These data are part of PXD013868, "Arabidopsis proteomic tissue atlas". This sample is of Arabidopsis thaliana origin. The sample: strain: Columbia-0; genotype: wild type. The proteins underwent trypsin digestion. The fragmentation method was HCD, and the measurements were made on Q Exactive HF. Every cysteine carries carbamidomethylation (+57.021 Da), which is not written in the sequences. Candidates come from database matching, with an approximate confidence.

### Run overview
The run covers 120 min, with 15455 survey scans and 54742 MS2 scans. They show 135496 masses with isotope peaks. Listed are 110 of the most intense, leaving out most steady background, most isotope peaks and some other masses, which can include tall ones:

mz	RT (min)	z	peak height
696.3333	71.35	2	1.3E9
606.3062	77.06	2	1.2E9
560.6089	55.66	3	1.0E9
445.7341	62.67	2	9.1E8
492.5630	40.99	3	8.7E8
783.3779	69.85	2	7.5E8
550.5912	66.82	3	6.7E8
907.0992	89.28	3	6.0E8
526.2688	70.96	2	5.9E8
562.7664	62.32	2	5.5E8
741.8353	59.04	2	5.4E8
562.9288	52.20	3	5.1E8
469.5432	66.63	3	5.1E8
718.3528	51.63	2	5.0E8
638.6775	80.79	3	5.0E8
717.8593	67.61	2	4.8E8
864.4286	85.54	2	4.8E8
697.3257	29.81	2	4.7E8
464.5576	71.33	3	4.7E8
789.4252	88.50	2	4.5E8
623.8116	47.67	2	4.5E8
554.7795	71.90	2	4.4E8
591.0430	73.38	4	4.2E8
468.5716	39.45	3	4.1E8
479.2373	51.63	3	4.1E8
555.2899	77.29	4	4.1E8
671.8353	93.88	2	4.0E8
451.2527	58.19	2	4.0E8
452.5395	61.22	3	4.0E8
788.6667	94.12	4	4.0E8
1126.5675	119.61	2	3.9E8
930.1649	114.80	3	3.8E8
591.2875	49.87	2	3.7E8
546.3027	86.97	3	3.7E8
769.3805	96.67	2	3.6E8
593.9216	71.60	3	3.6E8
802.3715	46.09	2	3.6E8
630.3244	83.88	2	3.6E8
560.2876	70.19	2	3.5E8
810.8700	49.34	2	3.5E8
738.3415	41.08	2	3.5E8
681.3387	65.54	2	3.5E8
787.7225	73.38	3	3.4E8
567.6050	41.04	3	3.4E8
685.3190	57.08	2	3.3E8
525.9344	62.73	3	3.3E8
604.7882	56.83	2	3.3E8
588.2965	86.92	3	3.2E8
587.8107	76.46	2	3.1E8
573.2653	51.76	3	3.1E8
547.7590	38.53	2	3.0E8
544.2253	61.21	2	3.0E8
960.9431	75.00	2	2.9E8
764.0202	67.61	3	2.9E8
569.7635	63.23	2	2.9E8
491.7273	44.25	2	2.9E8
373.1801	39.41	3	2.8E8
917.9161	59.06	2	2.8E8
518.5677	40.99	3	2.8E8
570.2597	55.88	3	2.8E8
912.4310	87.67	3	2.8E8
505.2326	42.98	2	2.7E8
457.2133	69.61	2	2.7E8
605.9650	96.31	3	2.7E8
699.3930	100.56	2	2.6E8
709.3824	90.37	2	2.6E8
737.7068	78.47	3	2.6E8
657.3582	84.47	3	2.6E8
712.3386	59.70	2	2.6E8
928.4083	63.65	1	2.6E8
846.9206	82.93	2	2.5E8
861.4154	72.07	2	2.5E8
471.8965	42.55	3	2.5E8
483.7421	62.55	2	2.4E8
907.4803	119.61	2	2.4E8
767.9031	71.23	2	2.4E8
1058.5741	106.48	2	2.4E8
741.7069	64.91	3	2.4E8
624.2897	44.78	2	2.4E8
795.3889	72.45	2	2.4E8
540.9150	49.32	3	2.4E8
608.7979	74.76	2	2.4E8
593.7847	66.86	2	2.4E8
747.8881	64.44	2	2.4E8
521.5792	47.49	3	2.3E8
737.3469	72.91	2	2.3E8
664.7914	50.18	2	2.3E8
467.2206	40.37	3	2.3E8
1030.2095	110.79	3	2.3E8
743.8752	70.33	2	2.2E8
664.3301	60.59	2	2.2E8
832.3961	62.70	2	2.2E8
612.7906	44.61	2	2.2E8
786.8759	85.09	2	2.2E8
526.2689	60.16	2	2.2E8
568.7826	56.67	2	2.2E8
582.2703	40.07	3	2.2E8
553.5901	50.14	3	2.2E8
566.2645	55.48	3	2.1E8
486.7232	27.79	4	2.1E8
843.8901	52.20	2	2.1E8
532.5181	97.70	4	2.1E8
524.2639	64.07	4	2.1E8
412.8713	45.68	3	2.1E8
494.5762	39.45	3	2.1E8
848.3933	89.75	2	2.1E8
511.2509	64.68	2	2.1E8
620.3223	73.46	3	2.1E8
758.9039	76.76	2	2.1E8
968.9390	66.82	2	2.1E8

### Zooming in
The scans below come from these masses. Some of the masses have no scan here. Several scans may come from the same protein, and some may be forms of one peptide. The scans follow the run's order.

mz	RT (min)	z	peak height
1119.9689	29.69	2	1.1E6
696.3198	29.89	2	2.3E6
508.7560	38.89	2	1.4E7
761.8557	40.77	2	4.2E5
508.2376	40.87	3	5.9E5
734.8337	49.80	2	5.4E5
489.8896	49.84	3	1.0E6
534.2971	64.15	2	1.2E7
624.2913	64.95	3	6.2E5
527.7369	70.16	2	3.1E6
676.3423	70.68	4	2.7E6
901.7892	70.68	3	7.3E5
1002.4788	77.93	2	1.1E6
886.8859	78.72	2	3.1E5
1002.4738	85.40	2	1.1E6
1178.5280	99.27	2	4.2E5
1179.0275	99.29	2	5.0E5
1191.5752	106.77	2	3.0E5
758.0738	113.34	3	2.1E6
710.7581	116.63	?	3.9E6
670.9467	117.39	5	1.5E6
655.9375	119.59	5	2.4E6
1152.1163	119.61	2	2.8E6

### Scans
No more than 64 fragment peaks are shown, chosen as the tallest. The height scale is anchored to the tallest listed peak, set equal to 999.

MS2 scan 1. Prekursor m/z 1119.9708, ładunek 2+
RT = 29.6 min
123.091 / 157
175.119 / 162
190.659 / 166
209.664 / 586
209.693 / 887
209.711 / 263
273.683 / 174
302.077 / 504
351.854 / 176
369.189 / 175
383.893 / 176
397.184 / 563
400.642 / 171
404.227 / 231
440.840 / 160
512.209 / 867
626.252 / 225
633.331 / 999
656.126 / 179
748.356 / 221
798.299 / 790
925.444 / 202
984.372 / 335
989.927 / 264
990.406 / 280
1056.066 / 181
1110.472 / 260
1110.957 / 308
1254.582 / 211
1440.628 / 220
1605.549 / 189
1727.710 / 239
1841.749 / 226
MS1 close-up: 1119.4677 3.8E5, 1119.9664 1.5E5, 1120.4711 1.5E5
Best candidate: no peptide assigned

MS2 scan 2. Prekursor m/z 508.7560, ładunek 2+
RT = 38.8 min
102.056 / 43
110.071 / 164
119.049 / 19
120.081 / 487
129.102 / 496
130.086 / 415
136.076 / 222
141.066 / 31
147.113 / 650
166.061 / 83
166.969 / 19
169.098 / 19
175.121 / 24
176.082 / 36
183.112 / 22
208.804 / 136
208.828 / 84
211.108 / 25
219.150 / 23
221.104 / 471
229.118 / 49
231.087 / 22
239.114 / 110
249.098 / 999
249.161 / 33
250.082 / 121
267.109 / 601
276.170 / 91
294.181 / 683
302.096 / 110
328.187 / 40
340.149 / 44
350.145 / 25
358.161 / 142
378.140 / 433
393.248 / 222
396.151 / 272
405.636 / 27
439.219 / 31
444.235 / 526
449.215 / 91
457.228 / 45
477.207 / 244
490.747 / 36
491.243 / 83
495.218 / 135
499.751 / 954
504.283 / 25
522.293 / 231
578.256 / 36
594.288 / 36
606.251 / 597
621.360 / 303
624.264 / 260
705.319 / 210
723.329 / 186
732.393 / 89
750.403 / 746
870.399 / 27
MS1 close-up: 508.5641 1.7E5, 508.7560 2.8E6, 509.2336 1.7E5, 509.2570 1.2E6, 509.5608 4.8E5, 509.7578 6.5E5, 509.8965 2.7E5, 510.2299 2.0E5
Best candidate: EHEVEVFK
Probability: 99%
From: Mannosyl-oligosaccharide 1,2-alpha-mannosidase MNS1 (MNS1, Q9C512)
Interpreted peaks:
| m/z | ion |
|---|---|
| 102.056 | a_1 |
| 110.071 | immonium H |
| 120.081 | immonium F |
| 129.102 | y_1-H2O |
| 130.086 | y_1-NH3 |
| 147.113 | y_1 |
| 211.108 | int. EV-H2O |
| 229.118 | int. EV |
| 239.114 | a_2 |
| 249.098 | b_2-H2O |
| 267.109 | b_2 |
| 276.170 | y_2-H2O |
| 294.181 | y_2 |
| 328.187 | int. VEV |
| 340.149 | int. EVE-H2O |
| 358.161 | int. EVE |
| 378.140 | b_3-H2O |
| 393.248 | y_3 |
| 396.151 | b_3 |
| 444.235 | y_7++ |
| 457.228 | int. EVEV |
| 477.207 | b_4-H2O |
| 495.218 | b_4 |
| 499.751 | parent-H2O++ |
| 504.283 | y_4-H2O |
| 522.293 | y_4 |
| 606.251 | b_5-H2O |
| 621.360 | y_5 |
| 624.264 | b_5 |
| 705.319 | b_6-H2O |
| 723.329 | b_6 |
| 732.393 | y_6-H2O |
| 750.403 | y_6 |
| 870.399 | b_7 |

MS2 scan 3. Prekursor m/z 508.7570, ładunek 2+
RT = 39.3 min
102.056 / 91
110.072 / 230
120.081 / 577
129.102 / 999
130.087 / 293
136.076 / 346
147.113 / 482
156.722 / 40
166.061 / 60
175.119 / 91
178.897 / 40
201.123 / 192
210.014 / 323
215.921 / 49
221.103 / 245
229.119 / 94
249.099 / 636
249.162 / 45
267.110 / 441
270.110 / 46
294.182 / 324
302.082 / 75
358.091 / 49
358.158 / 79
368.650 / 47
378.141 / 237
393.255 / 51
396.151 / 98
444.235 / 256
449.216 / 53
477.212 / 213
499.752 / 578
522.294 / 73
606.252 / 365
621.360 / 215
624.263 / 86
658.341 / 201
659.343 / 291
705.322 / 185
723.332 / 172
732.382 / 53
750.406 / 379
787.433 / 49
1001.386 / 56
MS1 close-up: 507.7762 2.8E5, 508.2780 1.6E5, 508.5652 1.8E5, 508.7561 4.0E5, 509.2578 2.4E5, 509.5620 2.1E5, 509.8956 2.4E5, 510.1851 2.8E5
Same precursor as scan 2. The peaks in common include that scan's b_5, b_6, y_1, y_2, y_4, y_5, y_6 and y_7++.
Best candidate: EHEVEVFK
Probability: 99%
From: Mannosyl-oligosaccharide 1,2-alpha-mannosidase MNS1 (MNS1, Q9C512)
Interpreted peaks:
| m/z | ion |
|---|---|
| 102.056 | a_1 |
| 110.072 | immonium H |
| 120.081 | immonium F |
| 129.102 | y_1-H2O |
| 130.087 | y_1-NH3 |
| 147.113 | y_1 |
| 201.123 | int. EV-CO |
| 229.119 | int. EV |
| 249.099 | b_2-H2O |
| 267.110 | b_2 |
| 294.182 | y_2 |
| 378.141 | b_3-H2O |
| 396.151 | b_3 |
| 444.235 | y_7++ |
| 477.212 | b_4-H2O |
| 499.752 | parent-H2O++ |
| 522.294 | y_4 |
| 606.252 | b_5-H2O |
| 621.360 | y_5 |
| 624.263 | b_5 |
| 705.322 | b_6-H2O |
| 723.332 | b_6 |
| 750.406 | y_6 |

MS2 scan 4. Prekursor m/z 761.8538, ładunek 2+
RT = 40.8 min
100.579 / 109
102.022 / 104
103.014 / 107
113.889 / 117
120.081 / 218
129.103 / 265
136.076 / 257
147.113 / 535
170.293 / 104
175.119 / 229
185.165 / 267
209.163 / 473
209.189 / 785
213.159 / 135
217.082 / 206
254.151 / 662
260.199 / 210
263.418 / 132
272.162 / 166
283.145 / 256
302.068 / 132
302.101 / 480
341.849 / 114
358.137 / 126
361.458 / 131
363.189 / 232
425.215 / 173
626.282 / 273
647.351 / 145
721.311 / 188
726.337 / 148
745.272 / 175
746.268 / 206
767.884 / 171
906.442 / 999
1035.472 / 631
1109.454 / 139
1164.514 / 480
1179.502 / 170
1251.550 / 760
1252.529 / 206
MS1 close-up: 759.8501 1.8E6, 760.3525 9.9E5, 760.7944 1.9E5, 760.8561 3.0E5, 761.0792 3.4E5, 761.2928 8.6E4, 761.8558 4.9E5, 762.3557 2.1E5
Best candidate: ASISEEGSDSHYLK
Probability: 99%
From: At4g14930 (DL3505W, Q8LAM2)
Interpreted peaks:
| m/z | ion |
|---|---|
| 129.103 | y_1-H2O |
| 136.076 | immonium Y |
| 147.113 | y_1 |
| 217.082 | int. SE |
| 254.151 | b_3-H2O |
| 260.199 | y_2 |
| 272.162 | b_3 |
| 425.215 | y_7++ |
| 626.282 | y_11++ |
| 647.351 | y_5 |
| 726.337 | y_13++ |
| 906.442 | y_8 |
| 1035.472 | y_9 |
| 1164.514 | y_10 |
| 1251.550 | y_11 |

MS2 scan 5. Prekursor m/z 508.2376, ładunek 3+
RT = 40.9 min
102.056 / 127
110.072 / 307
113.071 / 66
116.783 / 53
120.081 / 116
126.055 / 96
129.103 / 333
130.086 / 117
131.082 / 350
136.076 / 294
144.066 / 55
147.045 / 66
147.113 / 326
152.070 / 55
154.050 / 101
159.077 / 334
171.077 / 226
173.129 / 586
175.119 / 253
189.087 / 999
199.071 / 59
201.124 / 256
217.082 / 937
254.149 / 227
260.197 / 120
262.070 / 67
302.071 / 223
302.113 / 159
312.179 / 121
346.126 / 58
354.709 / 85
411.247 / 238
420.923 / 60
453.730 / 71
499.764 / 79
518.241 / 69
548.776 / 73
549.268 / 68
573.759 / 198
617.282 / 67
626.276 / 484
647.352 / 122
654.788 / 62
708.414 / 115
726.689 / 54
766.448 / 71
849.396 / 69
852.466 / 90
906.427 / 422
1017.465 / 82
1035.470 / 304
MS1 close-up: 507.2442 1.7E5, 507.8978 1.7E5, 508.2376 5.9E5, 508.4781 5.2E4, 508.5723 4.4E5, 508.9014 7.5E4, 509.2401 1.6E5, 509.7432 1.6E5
The same neutral mass as scan 4, in a different charge state and at about the same time. Recurring here: scan 4's y_1, y_2, y_5, y_8, y_9 and y_11++.
Best candidate: ASISEEGSDSHYLK
Probability: 99%
From: At4g14930 (DL3505W, Q8LAM2)
Interpreted peaks:
| m/z | ion |
|---|---|
| 102.056 | immonium E |
| 110.072 | immonium H |
| 129.103 | y_1-H2O |
| 130.086 | y_1-NH3 |
| 131.082 | a_2 |
| 136.076 | immonium Y |
| 147.113 | y_1 |
| 159.077 | b_2 |
| 254.149 | b_3-H2O |
| 260.197 | y_2 |
| 346.126 | int. SEE |
| 518.241 | y_9++ |
| 573.759 | y_10-H2O++ |
| 617.282 | b_6 |
| 626.276 | y_11++ |
| 647.352 | y_5 |
| 849.396 | y_7 |
| 906.427 | y_8 |
| 1017.465 | y_9-H2O |
| 1035.470 | y_9 |

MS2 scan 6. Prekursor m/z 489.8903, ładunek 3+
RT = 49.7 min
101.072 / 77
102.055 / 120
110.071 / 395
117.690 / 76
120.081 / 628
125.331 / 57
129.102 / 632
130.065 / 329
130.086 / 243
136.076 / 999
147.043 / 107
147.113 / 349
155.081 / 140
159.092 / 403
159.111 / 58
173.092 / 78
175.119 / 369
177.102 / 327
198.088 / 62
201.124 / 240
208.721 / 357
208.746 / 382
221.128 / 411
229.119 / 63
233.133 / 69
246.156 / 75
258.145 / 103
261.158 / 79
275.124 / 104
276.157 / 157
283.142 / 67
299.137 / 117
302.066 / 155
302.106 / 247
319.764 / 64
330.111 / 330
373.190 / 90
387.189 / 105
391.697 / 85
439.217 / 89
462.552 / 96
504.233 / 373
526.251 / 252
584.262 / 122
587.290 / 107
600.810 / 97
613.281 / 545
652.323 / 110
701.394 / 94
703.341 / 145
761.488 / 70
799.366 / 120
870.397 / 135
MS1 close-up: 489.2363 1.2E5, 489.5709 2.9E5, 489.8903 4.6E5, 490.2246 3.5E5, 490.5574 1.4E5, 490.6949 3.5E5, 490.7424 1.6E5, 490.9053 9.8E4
Best candidate: EAM(+15.99)IHAWSSYEK
Probability: 99%
From: Mannosyl-oligosaccharide 1,2-alpha-mannosidase MNS1 (MNS1, Q9C512)
Interpreted peaks:
| m/z | ion |
|---|---|
| 102.055 | a_1 |
| 110.071 | immonium H |
| 129.102 | y_1-H2O |
| 130.086 | y_1-NH3 |
| 136.076 | immonium Y |
| 147.113 | y_1 |
| 159.092 | immonium W |
| 173.092 | a_2 |
| 258.145 | y_2-H2O |
| 276.157 | y_2 |
| 330.111 | b_3-H2O |
| 439.217 | y_3 |
| 504.233 | y_8++ |
| 526.251 | y_4 |
| 613.281 | y_5 |
| 799.366 | y_6 |
| 870.397 | y_7 |

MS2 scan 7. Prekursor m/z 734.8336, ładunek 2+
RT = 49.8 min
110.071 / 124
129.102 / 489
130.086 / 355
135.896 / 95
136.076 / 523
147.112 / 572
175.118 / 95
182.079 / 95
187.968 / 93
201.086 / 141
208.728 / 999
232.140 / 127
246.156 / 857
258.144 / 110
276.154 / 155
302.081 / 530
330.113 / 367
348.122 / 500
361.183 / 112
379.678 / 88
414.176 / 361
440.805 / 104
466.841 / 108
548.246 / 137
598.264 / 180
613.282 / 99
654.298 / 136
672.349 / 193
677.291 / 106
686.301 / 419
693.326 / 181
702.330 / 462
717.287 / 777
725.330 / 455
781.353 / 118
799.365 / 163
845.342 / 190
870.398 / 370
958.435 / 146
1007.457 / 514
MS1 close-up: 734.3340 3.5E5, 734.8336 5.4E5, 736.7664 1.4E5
Best candidate: EAM(+15.99)IHAWSSYEK isolated at M+1
Probability: 99%
From: Mannosyl-oligosaccharide 1,2-alpha-mannosidase MNS1 (MNS1, Q9C512)
Interpreted peaks:
| m/z | ion |
|---|---|
| 110.071 | immonium H |
| 129.102 | y_1-H2O |
| 130.086 | y_1-NH3 |
| 136.076 | immonium Y |
| 147.112 | y_1 |
| 201.086 | b_2 |
| 258.144 | y_2-H2O |
| 276.154 | y_2 |
| 330.113 | b_3-H2O |
| 348.122 | b_3 |
| 598.264 | b_5 |
| 613.282 | y_5 |
| 702.330 | parent-CH4SO++ |
| 725.330 | parent-H2O++ |
| 781.353 | y_6-H2O |
| 799.365 | y_6 |
| 870.398 | y_7 |
| 1007.457 | y_8 |

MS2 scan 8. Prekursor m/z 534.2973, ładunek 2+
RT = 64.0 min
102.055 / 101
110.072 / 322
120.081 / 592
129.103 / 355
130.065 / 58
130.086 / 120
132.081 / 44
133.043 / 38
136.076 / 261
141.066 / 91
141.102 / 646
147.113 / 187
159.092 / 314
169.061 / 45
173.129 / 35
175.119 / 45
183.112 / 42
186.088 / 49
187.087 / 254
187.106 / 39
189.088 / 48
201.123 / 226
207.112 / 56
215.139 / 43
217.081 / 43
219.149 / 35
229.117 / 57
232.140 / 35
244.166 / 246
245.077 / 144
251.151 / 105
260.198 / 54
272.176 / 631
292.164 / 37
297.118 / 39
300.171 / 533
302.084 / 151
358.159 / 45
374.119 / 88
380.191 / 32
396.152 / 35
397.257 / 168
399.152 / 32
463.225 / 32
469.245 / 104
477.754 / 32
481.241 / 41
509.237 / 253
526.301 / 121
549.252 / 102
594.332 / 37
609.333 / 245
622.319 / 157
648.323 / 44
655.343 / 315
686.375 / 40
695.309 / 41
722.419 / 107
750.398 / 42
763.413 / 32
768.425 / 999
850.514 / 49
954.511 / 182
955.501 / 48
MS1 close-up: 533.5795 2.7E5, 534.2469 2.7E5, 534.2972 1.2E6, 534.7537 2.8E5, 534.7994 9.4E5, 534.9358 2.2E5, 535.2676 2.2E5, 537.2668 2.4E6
Best candidate: LWIEEHIK
Probability: 99%
From: Bifunctional monothiol glutaredoxin-S16, chloroplastic (GRXS16, Q8H7F6)
Interpreted peaks:
| m/z | ion |
|---|---|
| 102.055 | immonium E |
| 110.072 | immonium H |
| 129.103 | y_1-H2O |
| 130.086 | y_1-NH3 |
| 147.113 | y_1 |
| 159.092 | immonium W |
| 251.151 | int. HI |
| 260.198 | y_2 |
| 272.176 | a_2 |
| 300.171 | b_2 |
| 380.191 | int. EHI |
| 396.152 | int. EEH |
| 397.257 | y_3 |
| 469.245 | y_7-NH3++ |
| 477.754 | y_7++ |
| 509.237 | int. IEEH |
| 526.301 | y_4 |
| 655.343 | y_5 |
| 768.425 | y_6 |
| 954.511 | y_7 |

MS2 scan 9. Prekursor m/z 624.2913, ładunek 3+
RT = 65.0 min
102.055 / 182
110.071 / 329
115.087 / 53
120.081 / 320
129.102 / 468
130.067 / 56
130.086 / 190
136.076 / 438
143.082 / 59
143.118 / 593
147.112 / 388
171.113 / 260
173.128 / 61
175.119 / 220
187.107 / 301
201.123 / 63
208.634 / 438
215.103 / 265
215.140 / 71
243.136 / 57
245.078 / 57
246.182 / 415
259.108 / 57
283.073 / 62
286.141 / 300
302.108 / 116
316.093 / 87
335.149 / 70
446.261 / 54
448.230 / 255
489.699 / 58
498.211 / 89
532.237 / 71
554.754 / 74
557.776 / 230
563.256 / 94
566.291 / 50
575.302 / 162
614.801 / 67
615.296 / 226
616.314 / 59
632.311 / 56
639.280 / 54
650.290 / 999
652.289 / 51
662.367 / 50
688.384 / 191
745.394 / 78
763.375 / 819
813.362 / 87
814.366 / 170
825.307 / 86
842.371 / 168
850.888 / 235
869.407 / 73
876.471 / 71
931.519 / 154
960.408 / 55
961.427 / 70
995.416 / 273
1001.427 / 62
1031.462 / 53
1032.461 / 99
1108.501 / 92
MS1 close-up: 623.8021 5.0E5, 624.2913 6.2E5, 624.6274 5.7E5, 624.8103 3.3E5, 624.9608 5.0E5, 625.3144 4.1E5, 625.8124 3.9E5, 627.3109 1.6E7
Best candidate: AVDSEHQNNLLSDSWR
Probability: 99%
From: Insulin-degrading enzyme-like 2 (At3g57470, F4J3D9)
Interpreted peaks:
| m/z | ion |
|---|---|
| 102.055 | immonium E |
| 110.071 | immonium H |
| 143.118 | a_2 |
| 171.113 | b_2 |
| 173.128 | int. LS-CO |
| 175.119 | y_1 |
| 187.107 | int. VD-CO |
| 201.123 | int. LS |
| 215.103 | int. VD |
| 286.141 | b_3 |
| 448.230 | y_3 |
| 489.699 | b_9-NH3++ |
| 498.211 | b_9++ |
| 554.754 | b_10++ |
| 563.256 | y_4 |
| 639.280 | b_6 |
| 650.290 | y_5 |
| 763.375 | y_6 |
| 842.371 | y_14-NH3++ |
| 850.888 | y_14++ |
| 995.416 | b_9 |
| 1108.501 | b_10 |

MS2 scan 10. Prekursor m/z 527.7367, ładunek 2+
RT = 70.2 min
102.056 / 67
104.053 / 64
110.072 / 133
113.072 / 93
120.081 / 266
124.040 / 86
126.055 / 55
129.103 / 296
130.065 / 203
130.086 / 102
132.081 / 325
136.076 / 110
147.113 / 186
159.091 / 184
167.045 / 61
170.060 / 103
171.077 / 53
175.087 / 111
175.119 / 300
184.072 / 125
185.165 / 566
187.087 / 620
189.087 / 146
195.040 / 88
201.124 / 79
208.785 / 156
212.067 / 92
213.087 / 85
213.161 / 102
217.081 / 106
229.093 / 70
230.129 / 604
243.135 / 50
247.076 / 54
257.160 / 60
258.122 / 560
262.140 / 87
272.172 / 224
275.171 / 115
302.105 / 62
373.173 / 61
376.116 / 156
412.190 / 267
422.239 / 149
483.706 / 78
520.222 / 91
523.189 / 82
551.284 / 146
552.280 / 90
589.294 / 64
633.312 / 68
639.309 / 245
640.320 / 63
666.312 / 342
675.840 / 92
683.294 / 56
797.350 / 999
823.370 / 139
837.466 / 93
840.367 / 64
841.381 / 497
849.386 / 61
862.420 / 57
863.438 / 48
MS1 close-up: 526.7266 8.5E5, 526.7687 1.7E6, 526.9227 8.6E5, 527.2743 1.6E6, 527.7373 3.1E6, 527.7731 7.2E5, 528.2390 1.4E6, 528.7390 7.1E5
Best candidate: AWMDEFQK
Probability: 99%
From: AT3g58520/F14P22_110 (At3g58520, Q940L8)
Interpreted peaks:
| m/z | ion |
|---|---|
| 102.056 | immonium E |
| 104.053 | immonium M |
| 120.081 | immonium F |
| 129.103 | y_1-H2O |
| 130.086 | y_1-NH3 |
| 147.113 | y_1 |
| 159.091 | immonium W |
| 230.129 | a_2 |
| 257.160 | y_2-H2O |
| 258.122 | b_2 |
| 275.171 | y_2 |
| 376.116 | int. MDE |
| 422.239 | y_3 |
| 483.706 | y_7-NH3++ |
| 523.189 | int. MDEF |
| 551.284 | y_4 |
| 666.312 | y_5 |
| 797.350 | y_6 |

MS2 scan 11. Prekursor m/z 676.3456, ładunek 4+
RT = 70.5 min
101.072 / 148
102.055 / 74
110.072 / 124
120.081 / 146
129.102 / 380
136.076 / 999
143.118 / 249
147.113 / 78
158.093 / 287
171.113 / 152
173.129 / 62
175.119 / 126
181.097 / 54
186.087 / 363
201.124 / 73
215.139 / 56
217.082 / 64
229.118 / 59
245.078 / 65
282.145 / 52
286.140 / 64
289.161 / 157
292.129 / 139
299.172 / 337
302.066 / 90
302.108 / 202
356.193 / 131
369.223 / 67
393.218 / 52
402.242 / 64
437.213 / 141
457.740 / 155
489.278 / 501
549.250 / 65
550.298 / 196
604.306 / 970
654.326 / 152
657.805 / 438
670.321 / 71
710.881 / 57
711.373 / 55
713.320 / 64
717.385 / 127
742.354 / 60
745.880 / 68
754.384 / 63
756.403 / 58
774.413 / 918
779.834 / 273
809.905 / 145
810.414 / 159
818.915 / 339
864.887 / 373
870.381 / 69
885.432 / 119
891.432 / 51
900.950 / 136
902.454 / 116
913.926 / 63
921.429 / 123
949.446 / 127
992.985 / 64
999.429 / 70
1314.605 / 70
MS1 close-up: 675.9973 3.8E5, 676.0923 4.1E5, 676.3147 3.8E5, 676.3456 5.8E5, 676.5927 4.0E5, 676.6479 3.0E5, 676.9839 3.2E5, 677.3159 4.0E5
Best candidate: GEIHITVNKGEEISEYQGLDSINR isolated at M+1
Probability: 99%
From: DDT domain-containing protein DDR4 (At5g25580, A0A178UG69)
Interpreted peaks:
| m/z | ion |
|---|---|
| 101.072 | immonium Q |
| 102.055 | immonium E |
| 110.072 | immonium H |
| 136.076 | immonium Y |
| 143.118 | int. GL-CO |
| 158.093 | y_1-NH3 |
| 171.113 | int. GL |
| 173.129 | int. TV-CO |
| 175.119 | y_1 |
| 186.087 | int. QG |
| 201.124 | int. TV |
| 215.139 | int. IT |
| 217.082 | int. SE |
| 229.118 | int. LD |
| 282.145 | b_3-H2O |
| 286.140 | int. GLD |
| 289.161 | y_2 |
| 292.129 | int. YQ |
| 299.172 | int. QGL |
| 402.242 | y_3 |
| 437.213 | b_4 |
| 489.278 | y_4 |
| 550.298 | b_5 |
| 604.306 | y_5 |
| 654.326 | b_12++ |
| 710.881 | b_13++ |
| 717.385 | y_6 |
| 745.880 | b_14-NH3++ |
| 754.384 | b_14++ |
| 756.403 | y_7-H2O |
| 774.413 | y_7 |
| 809.905 | b_15-H2O++ |
| 810.414 | b_15-NH3++ |
| 818.915 | b_15++ |
| 885.432 | y_8-NH3 |
| 891.432 | b_16-H2O++ |
| 902.454 | y_8 |
| 992.985 | b_18++ |

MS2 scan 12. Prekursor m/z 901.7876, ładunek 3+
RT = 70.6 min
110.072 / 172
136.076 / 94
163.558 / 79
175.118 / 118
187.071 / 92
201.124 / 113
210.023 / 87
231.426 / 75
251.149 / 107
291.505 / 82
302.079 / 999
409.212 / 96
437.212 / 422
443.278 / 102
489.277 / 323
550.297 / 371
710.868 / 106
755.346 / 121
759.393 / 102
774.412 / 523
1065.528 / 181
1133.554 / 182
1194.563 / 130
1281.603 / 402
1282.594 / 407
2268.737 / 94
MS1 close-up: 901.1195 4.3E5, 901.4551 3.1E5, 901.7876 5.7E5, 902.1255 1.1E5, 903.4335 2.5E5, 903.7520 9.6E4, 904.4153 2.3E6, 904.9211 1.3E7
Best candidate: GEIHITVNKGEEISEYQGLDSINR isolated at M+2
Probability: 80%
Runners-up: GEIHITVN(+0.98)KGEEISEYQGLDSINR isolated at M+1 - 10%
The extra dalton could be deamidation or an isotope peak.
From: DDT domain-containing protein DDR4 (At5g25580, A0A178UG69)
Interpreted peaks (first sequence):
| m/z | ion |
|---|---|
| 110.072 | immonium H |
| 136.076 | immonium Y |
| 175.118 | y_1 |
| 187.071 | b_2 |
| 201.124 | int. TV |
| 251.149 | int. IH |
| 437.212 | b_4 |
| 489.277 | y_4 |
| 550.297 | b_5 |
| 710.868 | b_13++ |
| 774.412 | y_7 |
| 1065.528 | y_9 |
| 1194.563 | y_10 |
| 1281.603 | y_11 |

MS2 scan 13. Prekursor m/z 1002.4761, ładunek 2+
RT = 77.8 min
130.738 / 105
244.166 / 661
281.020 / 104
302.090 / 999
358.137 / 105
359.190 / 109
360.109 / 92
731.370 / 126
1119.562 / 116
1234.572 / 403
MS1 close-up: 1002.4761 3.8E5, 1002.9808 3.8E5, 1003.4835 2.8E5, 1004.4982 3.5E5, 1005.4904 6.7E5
Best candidate: VENQDAIDAAM(+15.99)VGMLADPK
Probability: 90%
From: ATPase 1, plasma membrane-type (AHA1, P20649) (or a close relative)
Interpreted peaks:
| m/z | ion |
|---|---|
| 244.166 | y_2 |
| 359.190 | y_3 |
| 731.370 | y_7 |
| 1234.572 | y_12 |

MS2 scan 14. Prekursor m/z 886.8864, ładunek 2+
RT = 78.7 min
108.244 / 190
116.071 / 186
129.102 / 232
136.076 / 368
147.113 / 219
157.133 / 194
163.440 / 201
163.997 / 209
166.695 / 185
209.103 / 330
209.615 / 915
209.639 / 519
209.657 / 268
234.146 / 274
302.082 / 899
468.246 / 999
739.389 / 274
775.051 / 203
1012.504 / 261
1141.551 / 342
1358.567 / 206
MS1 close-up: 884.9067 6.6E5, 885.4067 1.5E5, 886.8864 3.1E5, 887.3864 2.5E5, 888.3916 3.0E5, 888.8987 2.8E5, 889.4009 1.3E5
Best candidate: DGGDSAEECLSAISFSK
Probability: 90%
From: Protein NEDD1 (NEDD1, B3H5K9)
Interpreted peaks:
| m/z | ion |
|---|---|
| 129.102 | y_1-H2O |
| 147.113 | y_1 |
| 234.146 | y_2 |
| 468.246 | y_4 |
| 739.389 | y_7 |
| 1012.504 | y_9 |
| 1141.551 | y_10 |

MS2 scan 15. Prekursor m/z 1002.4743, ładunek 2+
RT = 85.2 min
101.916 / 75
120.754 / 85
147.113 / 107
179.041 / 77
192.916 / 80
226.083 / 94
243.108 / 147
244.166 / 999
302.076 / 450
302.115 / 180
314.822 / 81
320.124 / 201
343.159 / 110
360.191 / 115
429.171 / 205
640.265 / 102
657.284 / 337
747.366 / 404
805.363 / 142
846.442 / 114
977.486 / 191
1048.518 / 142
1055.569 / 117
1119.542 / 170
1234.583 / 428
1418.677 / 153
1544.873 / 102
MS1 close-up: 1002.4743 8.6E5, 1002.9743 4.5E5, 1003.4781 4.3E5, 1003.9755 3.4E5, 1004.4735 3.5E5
Best candidate: VENQDAIDAAMVGM(+15.99)LADPK
Probability: 99%
From: ATPase 1, plasma membrane-type (AHA1, P20649) (or a close relative)
Interpreted peaks:
| m/z | ion |
|---|---|
| 147.113 | y_1 |
| 243.108 | int. NQ |
| 244.166 | y_2 |
| 343.159 | b_3 |
| 429.171 | int. NQDA |
| 640.265 | b_6-NH3 |
| 657.284 | b_6 |
| 747.366 | y_7 |
| 846.442 | y_8 |
| 977.486 | y_9 |
| 1048.518 | y_10 |
| 1119.542 | y_11 |
| 1234.583 | y_12 |

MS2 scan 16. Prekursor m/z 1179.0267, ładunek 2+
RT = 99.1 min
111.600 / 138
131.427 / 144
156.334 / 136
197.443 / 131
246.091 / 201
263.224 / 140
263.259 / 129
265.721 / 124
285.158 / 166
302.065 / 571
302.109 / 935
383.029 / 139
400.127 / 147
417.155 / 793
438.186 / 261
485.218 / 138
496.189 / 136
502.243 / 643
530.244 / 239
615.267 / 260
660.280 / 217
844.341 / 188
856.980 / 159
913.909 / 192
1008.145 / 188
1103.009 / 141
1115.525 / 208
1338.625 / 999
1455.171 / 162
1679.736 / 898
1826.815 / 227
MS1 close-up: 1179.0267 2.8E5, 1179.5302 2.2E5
Best candidate: NMNGIFPEDPGQLVNEYCMK isolated at M+1
Probability: 90%
From: Transcription factor bHLH133 (BHLH133, Q7XHI5)
Interpreted peaks:
| m/z | ion |
|---|---|
| 246.091 | b_2 |
| 285.158 | int. NGI |
| 400.127 | b_4-NH3 |
| 417.155 | b_4 |
| 438.186 | y_3 |
| 502.243 | a_5 |
| 530.244 | b_5 |
| 660.280 | b_6-NH3 |
| 844.341 | y_6 |
| 913.909 | y_15++ |
| 1338.625 | y_11 |
| 1679.736 | y_14 |
| 1826.815 | y_15 |

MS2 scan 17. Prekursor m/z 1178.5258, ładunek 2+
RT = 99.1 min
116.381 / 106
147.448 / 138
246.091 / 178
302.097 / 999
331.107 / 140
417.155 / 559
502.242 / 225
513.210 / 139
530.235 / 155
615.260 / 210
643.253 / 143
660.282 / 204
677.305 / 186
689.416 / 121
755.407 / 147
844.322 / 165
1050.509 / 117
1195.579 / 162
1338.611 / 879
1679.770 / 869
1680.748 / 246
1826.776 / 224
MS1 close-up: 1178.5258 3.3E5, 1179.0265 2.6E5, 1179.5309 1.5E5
Best candidate: NMNGIFPEDPGQLVNEYCMK
Probability: 90%
From: Transcription factor bHLH133 (BHLH133, Q7XHI5)
Interpreted peaks:
| m/z | ion |
|---|---|
| 246.091 | b_2 |
| 417.155 | b_4 |
| 502.242 | a_5 |
| 513.210 | b_5-NH3 |
| 530.235 | b_5 |
| 660.282 | b_6-NH3 |
| 677.305 | b_6 |
| 844.322 | y_6 |
| 1338.611 | y_11 |
| 1679.770 | y_14 |
| 1826.776 | y_15 |

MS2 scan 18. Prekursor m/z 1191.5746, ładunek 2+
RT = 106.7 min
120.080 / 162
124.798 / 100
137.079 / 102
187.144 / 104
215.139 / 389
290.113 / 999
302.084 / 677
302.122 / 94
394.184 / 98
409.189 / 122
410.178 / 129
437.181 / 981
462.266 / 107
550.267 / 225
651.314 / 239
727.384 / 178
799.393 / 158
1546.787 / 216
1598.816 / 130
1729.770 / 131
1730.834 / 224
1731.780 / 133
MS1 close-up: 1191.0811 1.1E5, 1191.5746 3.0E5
Best candidate: unassigned

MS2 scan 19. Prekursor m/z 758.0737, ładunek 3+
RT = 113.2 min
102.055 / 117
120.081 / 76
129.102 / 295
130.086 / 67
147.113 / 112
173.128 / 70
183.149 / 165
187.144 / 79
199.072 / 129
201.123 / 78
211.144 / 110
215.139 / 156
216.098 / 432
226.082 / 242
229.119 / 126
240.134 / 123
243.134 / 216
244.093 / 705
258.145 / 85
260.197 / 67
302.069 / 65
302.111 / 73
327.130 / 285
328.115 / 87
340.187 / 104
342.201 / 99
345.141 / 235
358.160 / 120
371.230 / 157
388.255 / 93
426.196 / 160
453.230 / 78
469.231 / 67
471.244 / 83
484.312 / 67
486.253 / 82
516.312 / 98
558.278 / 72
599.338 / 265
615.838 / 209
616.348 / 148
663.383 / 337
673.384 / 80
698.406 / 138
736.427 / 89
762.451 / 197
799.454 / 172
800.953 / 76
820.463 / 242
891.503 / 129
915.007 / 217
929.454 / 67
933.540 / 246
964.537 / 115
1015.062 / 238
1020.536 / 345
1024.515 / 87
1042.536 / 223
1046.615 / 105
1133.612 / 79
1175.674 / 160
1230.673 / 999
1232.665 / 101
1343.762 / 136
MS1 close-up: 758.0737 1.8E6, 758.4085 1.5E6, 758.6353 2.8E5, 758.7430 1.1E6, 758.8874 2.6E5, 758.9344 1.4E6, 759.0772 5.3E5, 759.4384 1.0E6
Best candidate: NETVDLEKIPIEEVFQQLK
Probability: 99%
From: ATPase 1, plasma membrane-type (AHA1, P20649) (or a close relative)
Interpreted peaks:
| m/z | ion |
|---|---|
| 102.055 | immonium E |
| 120.081 | immonium F |
| 129.102 | y_1-H2O |
| 130.086 | y_1-NH3 |
| 147.113 | y_1 |
| 173.128 | int. TV-CO |
| 183.149 | int. IP-CO |
| 201.123 | int. TV |
| 211.144 | int. IP |
| 216.098 | a_2 |
| 226.082 | b_2-H2O |
| 229.119 | int. DL |
| 240.134 | int. EK-H2O |
| 244.093 | b_2 |
| 258.145 | int. EK |
| 260.197 | y_2 |
| 327.130 | b_3-H2O |
| 328.115 | b_3-NH3 |
| 340.187 | int. PIE |
| 345.141 | b_3 |
| 358.160 | int. DLE |
| 371.230 | y_3-NH3 |
| 388.255 | y_3 |
| 426.196 | b_4-H2O |
| 469.231 | int. PIEE |
| 484.312 | int. LEKI |
| 486.253 | int. DLEK |
| 516.312 | y_4 |
| 615.838 | y_10++ |
| 663.383 | y_5 |
| 736.427 | y_12++ |
| 762.451 | y_6 |
| 800.953 | y_13++ |
| 891.503 | y_7 |
| 915.007 | y_15++ |
| 929.454 | b_8 |
| 964.537 | y_16++ |
| 1015.062 | y_17++ |
| 1020.536 | y_8 |
| 1042.536 | b_9 |
| 1133.612 | y_9 |
| 1230.673 | y_10 |
| 1343.762 | y_11 |
Probably mixed in: ELVELLFQEGLVK (2+, m/z 758.94): b_2 243.134, b_3 342.201, b_4 471.244, y_6 673.384, y_8 933.540, y_10 1175.674

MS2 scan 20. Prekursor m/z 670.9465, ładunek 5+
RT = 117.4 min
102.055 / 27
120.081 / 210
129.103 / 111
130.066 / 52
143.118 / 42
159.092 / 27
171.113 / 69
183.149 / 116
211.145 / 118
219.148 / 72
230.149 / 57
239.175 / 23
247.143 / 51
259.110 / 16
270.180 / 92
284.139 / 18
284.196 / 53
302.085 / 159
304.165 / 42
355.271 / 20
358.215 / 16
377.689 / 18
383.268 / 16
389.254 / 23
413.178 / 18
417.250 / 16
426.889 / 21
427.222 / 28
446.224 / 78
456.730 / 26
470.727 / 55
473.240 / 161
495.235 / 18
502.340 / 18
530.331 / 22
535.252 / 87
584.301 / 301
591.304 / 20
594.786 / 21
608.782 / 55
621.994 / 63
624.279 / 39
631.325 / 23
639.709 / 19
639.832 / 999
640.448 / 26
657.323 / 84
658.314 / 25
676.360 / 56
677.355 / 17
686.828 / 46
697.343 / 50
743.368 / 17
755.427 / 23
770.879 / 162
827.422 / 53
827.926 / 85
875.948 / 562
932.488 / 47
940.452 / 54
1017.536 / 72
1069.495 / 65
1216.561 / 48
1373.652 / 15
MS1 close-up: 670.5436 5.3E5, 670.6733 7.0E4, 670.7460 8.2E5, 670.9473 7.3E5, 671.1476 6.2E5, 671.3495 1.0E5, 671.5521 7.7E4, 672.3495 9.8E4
Best candidate: TKESPGGPWEFVGLLPLFDPPRHDSAETIR isolated at M+2
Probability: 99%
From: ATPase 1, plasma membrane-type (AHA1, P20649)
Interpreted peaks:
| m/z | ion |
|---|---|
| 102.055 | immonium E |
| 120.081 | immonium F |
| 143.118 | int. GL-CO |
| 159.092 | immonium W |
| 171.113 | int. GL |
| 183.149 | int. LP-CO |
| 211.145 | int. LP |
| 219.148 | int. FV-CO |
| 230.149 | b_2 |
| 247.143 | int. FV |
| 270.180 | int. VGL |
| 284.139 | int. PW |
| 284.196 | int. GLL |
| 304.165 | int. FVG |
| 358.215 | int. PLF |
| 377.689 | b_8++ |
| 389.254 | y_3 |
| 413.178 | int. PWE |
| 417.250 | int. FVGL |
| 426.889 | y_11+++ |
| 427.222 | y_11+++ iso1 |
| 446.224 | b_4 |
| 470.727 | b_9++ |
| 473.240 | int. PLFD |
| 495.235 | int. PGGPW |
| 535.252 | b_10++ |
| 584.301 | y_15+++ |
| 591.304 | y_10++ |
| 608.782 | b_11++ |
| 621.994 | y_16+++ |
| 624.279 | int. PGGPWE |
| 631.325 | y_11-NH3++ |
| 639.832 | y_11++ |
| 657.323 | b_7 |
| 658.314 | b_12++ |
| 676.360 | y_6 |
| 686.828 | b_13++ |
| 697.343 | y_12++ |
| 743.368 | b_14++ |
| 770.879 | y_13++ |
| 827.422 | y_14++ |
| 827.926 | y_14++ iso1 |
| 875.948 | y_15++ |
| 932.488 | y_16++ |
| 940.452 | b_9 |
| 1017.536 | y_18++ |
| 1069.495 | b_10 |
| 1216.561 | b_11 |

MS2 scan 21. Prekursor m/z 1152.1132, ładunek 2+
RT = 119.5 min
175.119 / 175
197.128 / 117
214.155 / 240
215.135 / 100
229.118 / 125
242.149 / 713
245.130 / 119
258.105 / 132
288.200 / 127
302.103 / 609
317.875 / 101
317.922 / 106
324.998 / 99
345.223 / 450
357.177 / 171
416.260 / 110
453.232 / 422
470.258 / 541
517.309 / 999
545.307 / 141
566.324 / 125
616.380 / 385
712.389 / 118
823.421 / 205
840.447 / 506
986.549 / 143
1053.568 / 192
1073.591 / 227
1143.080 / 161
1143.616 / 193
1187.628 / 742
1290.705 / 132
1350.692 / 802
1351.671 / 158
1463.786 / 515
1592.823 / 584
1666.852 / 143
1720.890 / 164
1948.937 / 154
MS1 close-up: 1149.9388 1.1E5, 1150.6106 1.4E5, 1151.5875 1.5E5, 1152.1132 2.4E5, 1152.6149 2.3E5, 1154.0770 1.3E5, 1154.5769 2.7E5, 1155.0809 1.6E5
Best candidate: QIIDLQELYNSEQLVTAGLR
Probability: 99%
From: Kinesin-like protein KIN-5A (KIN5A, F4IIS5)
Interpreted peaks:
| m/z | ion |
|---|---|
| 175.119 | y_1 |
| 214.155 | a_2 |
| 229.118 | int. ID |
| 242.149 | b_2 |
| 288.200 | y_2 |
| 345.223 | y_3 |
| 357.177 | int. DLQ |
| 416.260 | y_4 |
| 453.232 | b_4-NH3 |
| 470.258 | b_4 |
| 517.309 | y_5 |
| 566.324 | b_5-NH3 |
| 616.380 | y_6 |
| 823.421 | b_7-NH3 |
| 840.447 | b_7 |
| 986.549 | y_9 |
| 1073.591 | y_10 |
| 1143.616 | parent-NH3++ |
| 1187.628 | y_11 |
| 1350.692 | y_12 |
| 1463.786 | y_13 |
| 1592.823 | y_14 |
| 1720.890 | y_15 |

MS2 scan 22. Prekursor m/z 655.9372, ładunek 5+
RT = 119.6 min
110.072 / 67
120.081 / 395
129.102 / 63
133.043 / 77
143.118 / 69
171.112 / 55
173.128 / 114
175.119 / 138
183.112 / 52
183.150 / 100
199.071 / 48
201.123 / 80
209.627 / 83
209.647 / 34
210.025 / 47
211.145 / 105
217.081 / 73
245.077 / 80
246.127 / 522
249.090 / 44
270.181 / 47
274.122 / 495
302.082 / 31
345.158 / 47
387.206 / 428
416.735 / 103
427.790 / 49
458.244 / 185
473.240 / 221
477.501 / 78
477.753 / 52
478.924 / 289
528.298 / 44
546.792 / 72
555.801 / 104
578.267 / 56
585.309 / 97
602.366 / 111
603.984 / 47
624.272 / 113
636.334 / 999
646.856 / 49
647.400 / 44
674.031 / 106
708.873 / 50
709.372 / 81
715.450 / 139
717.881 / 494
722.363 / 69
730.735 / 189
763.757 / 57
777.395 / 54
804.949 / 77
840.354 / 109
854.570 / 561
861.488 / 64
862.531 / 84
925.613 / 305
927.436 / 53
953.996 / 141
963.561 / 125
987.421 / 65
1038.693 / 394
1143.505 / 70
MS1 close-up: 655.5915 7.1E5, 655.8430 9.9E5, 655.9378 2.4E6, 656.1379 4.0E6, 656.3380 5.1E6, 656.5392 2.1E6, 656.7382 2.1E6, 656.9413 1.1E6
Best candidate: ESPGGPWEFVGLLPLFDPPRHDSAETIRR
Probability: 90%
From: ATPase 1, plasma membrane-type (AHA1, P20649)
Interpreted peaks:
| m/z | ion |
|---|---|
| 110.072 | immonium H |
| 120.081 | immonium F |
| 175.119 | y_1 |
| 199.071 | b_2-H2O |
| 217.081 | b_2 |
| 270.181 | int. VGL |
| 416.735 | y_7++ |
| 473.240 | int. PLFD |
| 478.924 | y_12+++ |
| 603.984 | y_15+++ |
| 636.334 | y_16+++ |
| 674.031 | y_17+++ |
| 708.873 | y_12-H2O++ |
| 709.372 | y_12-NH3++ |
| 717.881 | y_12++ |
| 730.735 | y_19+++ |
| 763.757 | y_20+++ |
| 840.354 | b_8 |
| 953.996 | y_16++ |
| 987.421 | b_9 |
| 1143.505 | b_11 |

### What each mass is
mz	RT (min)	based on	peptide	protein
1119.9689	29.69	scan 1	not assigned	-
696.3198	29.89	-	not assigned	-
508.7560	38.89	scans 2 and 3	EHEVEVFK	MNS1
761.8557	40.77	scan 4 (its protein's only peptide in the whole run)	ASISEEGSDSHYLK	At4g14930 (Q8LAM2) (rests on one peptide)
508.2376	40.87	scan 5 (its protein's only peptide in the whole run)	ASISEEGSDSHYLK	At4g14930 (Q8LAM2) (rests on one peptide)
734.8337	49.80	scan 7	EAM(+15.99)IHAWSSYEK isolated at M+1	MNS1
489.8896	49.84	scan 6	EAM(+15.99)IHAWSSYEK	MNS1
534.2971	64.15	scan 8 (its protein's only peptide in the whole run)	LWIEEHIK	GRXS16 (rests on one peptide)
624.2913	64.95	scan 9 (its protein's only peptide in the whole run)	AVDSEHQNNLLSDSWR	At3g57470 (rests on one peptide)
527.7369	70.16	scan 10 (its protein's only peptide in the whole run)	AWMDEFQK	AT3g58520/F14P22_110 (Q940L8) (rests on one peptide)
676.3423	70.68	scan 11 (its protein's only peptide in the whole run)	GEIHITVNKGEEISEYQGLDSINR isolated at M+1	DDT domain-containing protein DDR4 (A0A178UG69) (rests on one peptide)
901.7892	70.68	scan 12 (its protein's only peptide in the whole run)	GEIHITVNKGEEISEYQGLDSINR isolated at M+2 (uncertain)	DDT domain-containing protein DDR4 (A0A178UG69) (rests on one peptide)
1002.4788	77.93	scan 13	VENQDAIDAAM(+15.99)VGMLADPK	AHA1 (or a close relative)
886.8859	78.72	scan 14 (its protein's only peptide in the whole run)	DGGDSAEECLSAISFSK	NEDD1 (rests on one peptide)
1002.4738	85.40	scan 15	VENQDAIDAAMVGM(+15.99)LADPK	AHA1 (or a close relative)
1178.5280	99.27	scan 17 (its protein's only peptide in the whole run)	NMNGIFPEDPGQLVNEYCMK	BHLH133 (rests on one peptide)
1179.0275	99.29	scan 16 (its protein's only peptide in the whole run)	NMNGIFPEDPGQLVNEYCMK isolated at M+1	BHLH133 (rests on one peptide)
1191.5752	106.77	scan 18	not assigned	-
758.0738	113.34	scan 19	NETVDLEKIPIEEVFQQLK	AHA1 (or a close relative)
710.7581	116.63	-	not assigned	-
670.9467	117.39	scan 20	TKESPGGPWEFVGLLPLFDPPRHDSAETIR isolated at M+2	AHA1
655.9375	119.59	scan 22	ESPGGPWEFVGLLPLFDPPRHDSAETIRR	AHA1
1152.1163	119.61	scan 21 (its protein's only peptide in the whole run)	QIIDLQELYNSEQLVTAGLR	KIN5A (rests on one peptide)

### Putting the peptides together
- Scans 2, 3, 6 and 7: 2 peptides of Mannosyl-oligosaccharide 1,2-alpha-mannosidase MNS1 (MNS1, Q9C512). These scans cover residues 51-58 and 103-114 of its 560 residues.
- Scans 13, 15, 19, 20 and 22: 4 peptides of ATPase 1, plasma membrane-type (AHA1, P20649). These scans cover residues 9-27, 368-386 and 469-499 of its 949 residues. 2 of the peptides could also come from a close relative.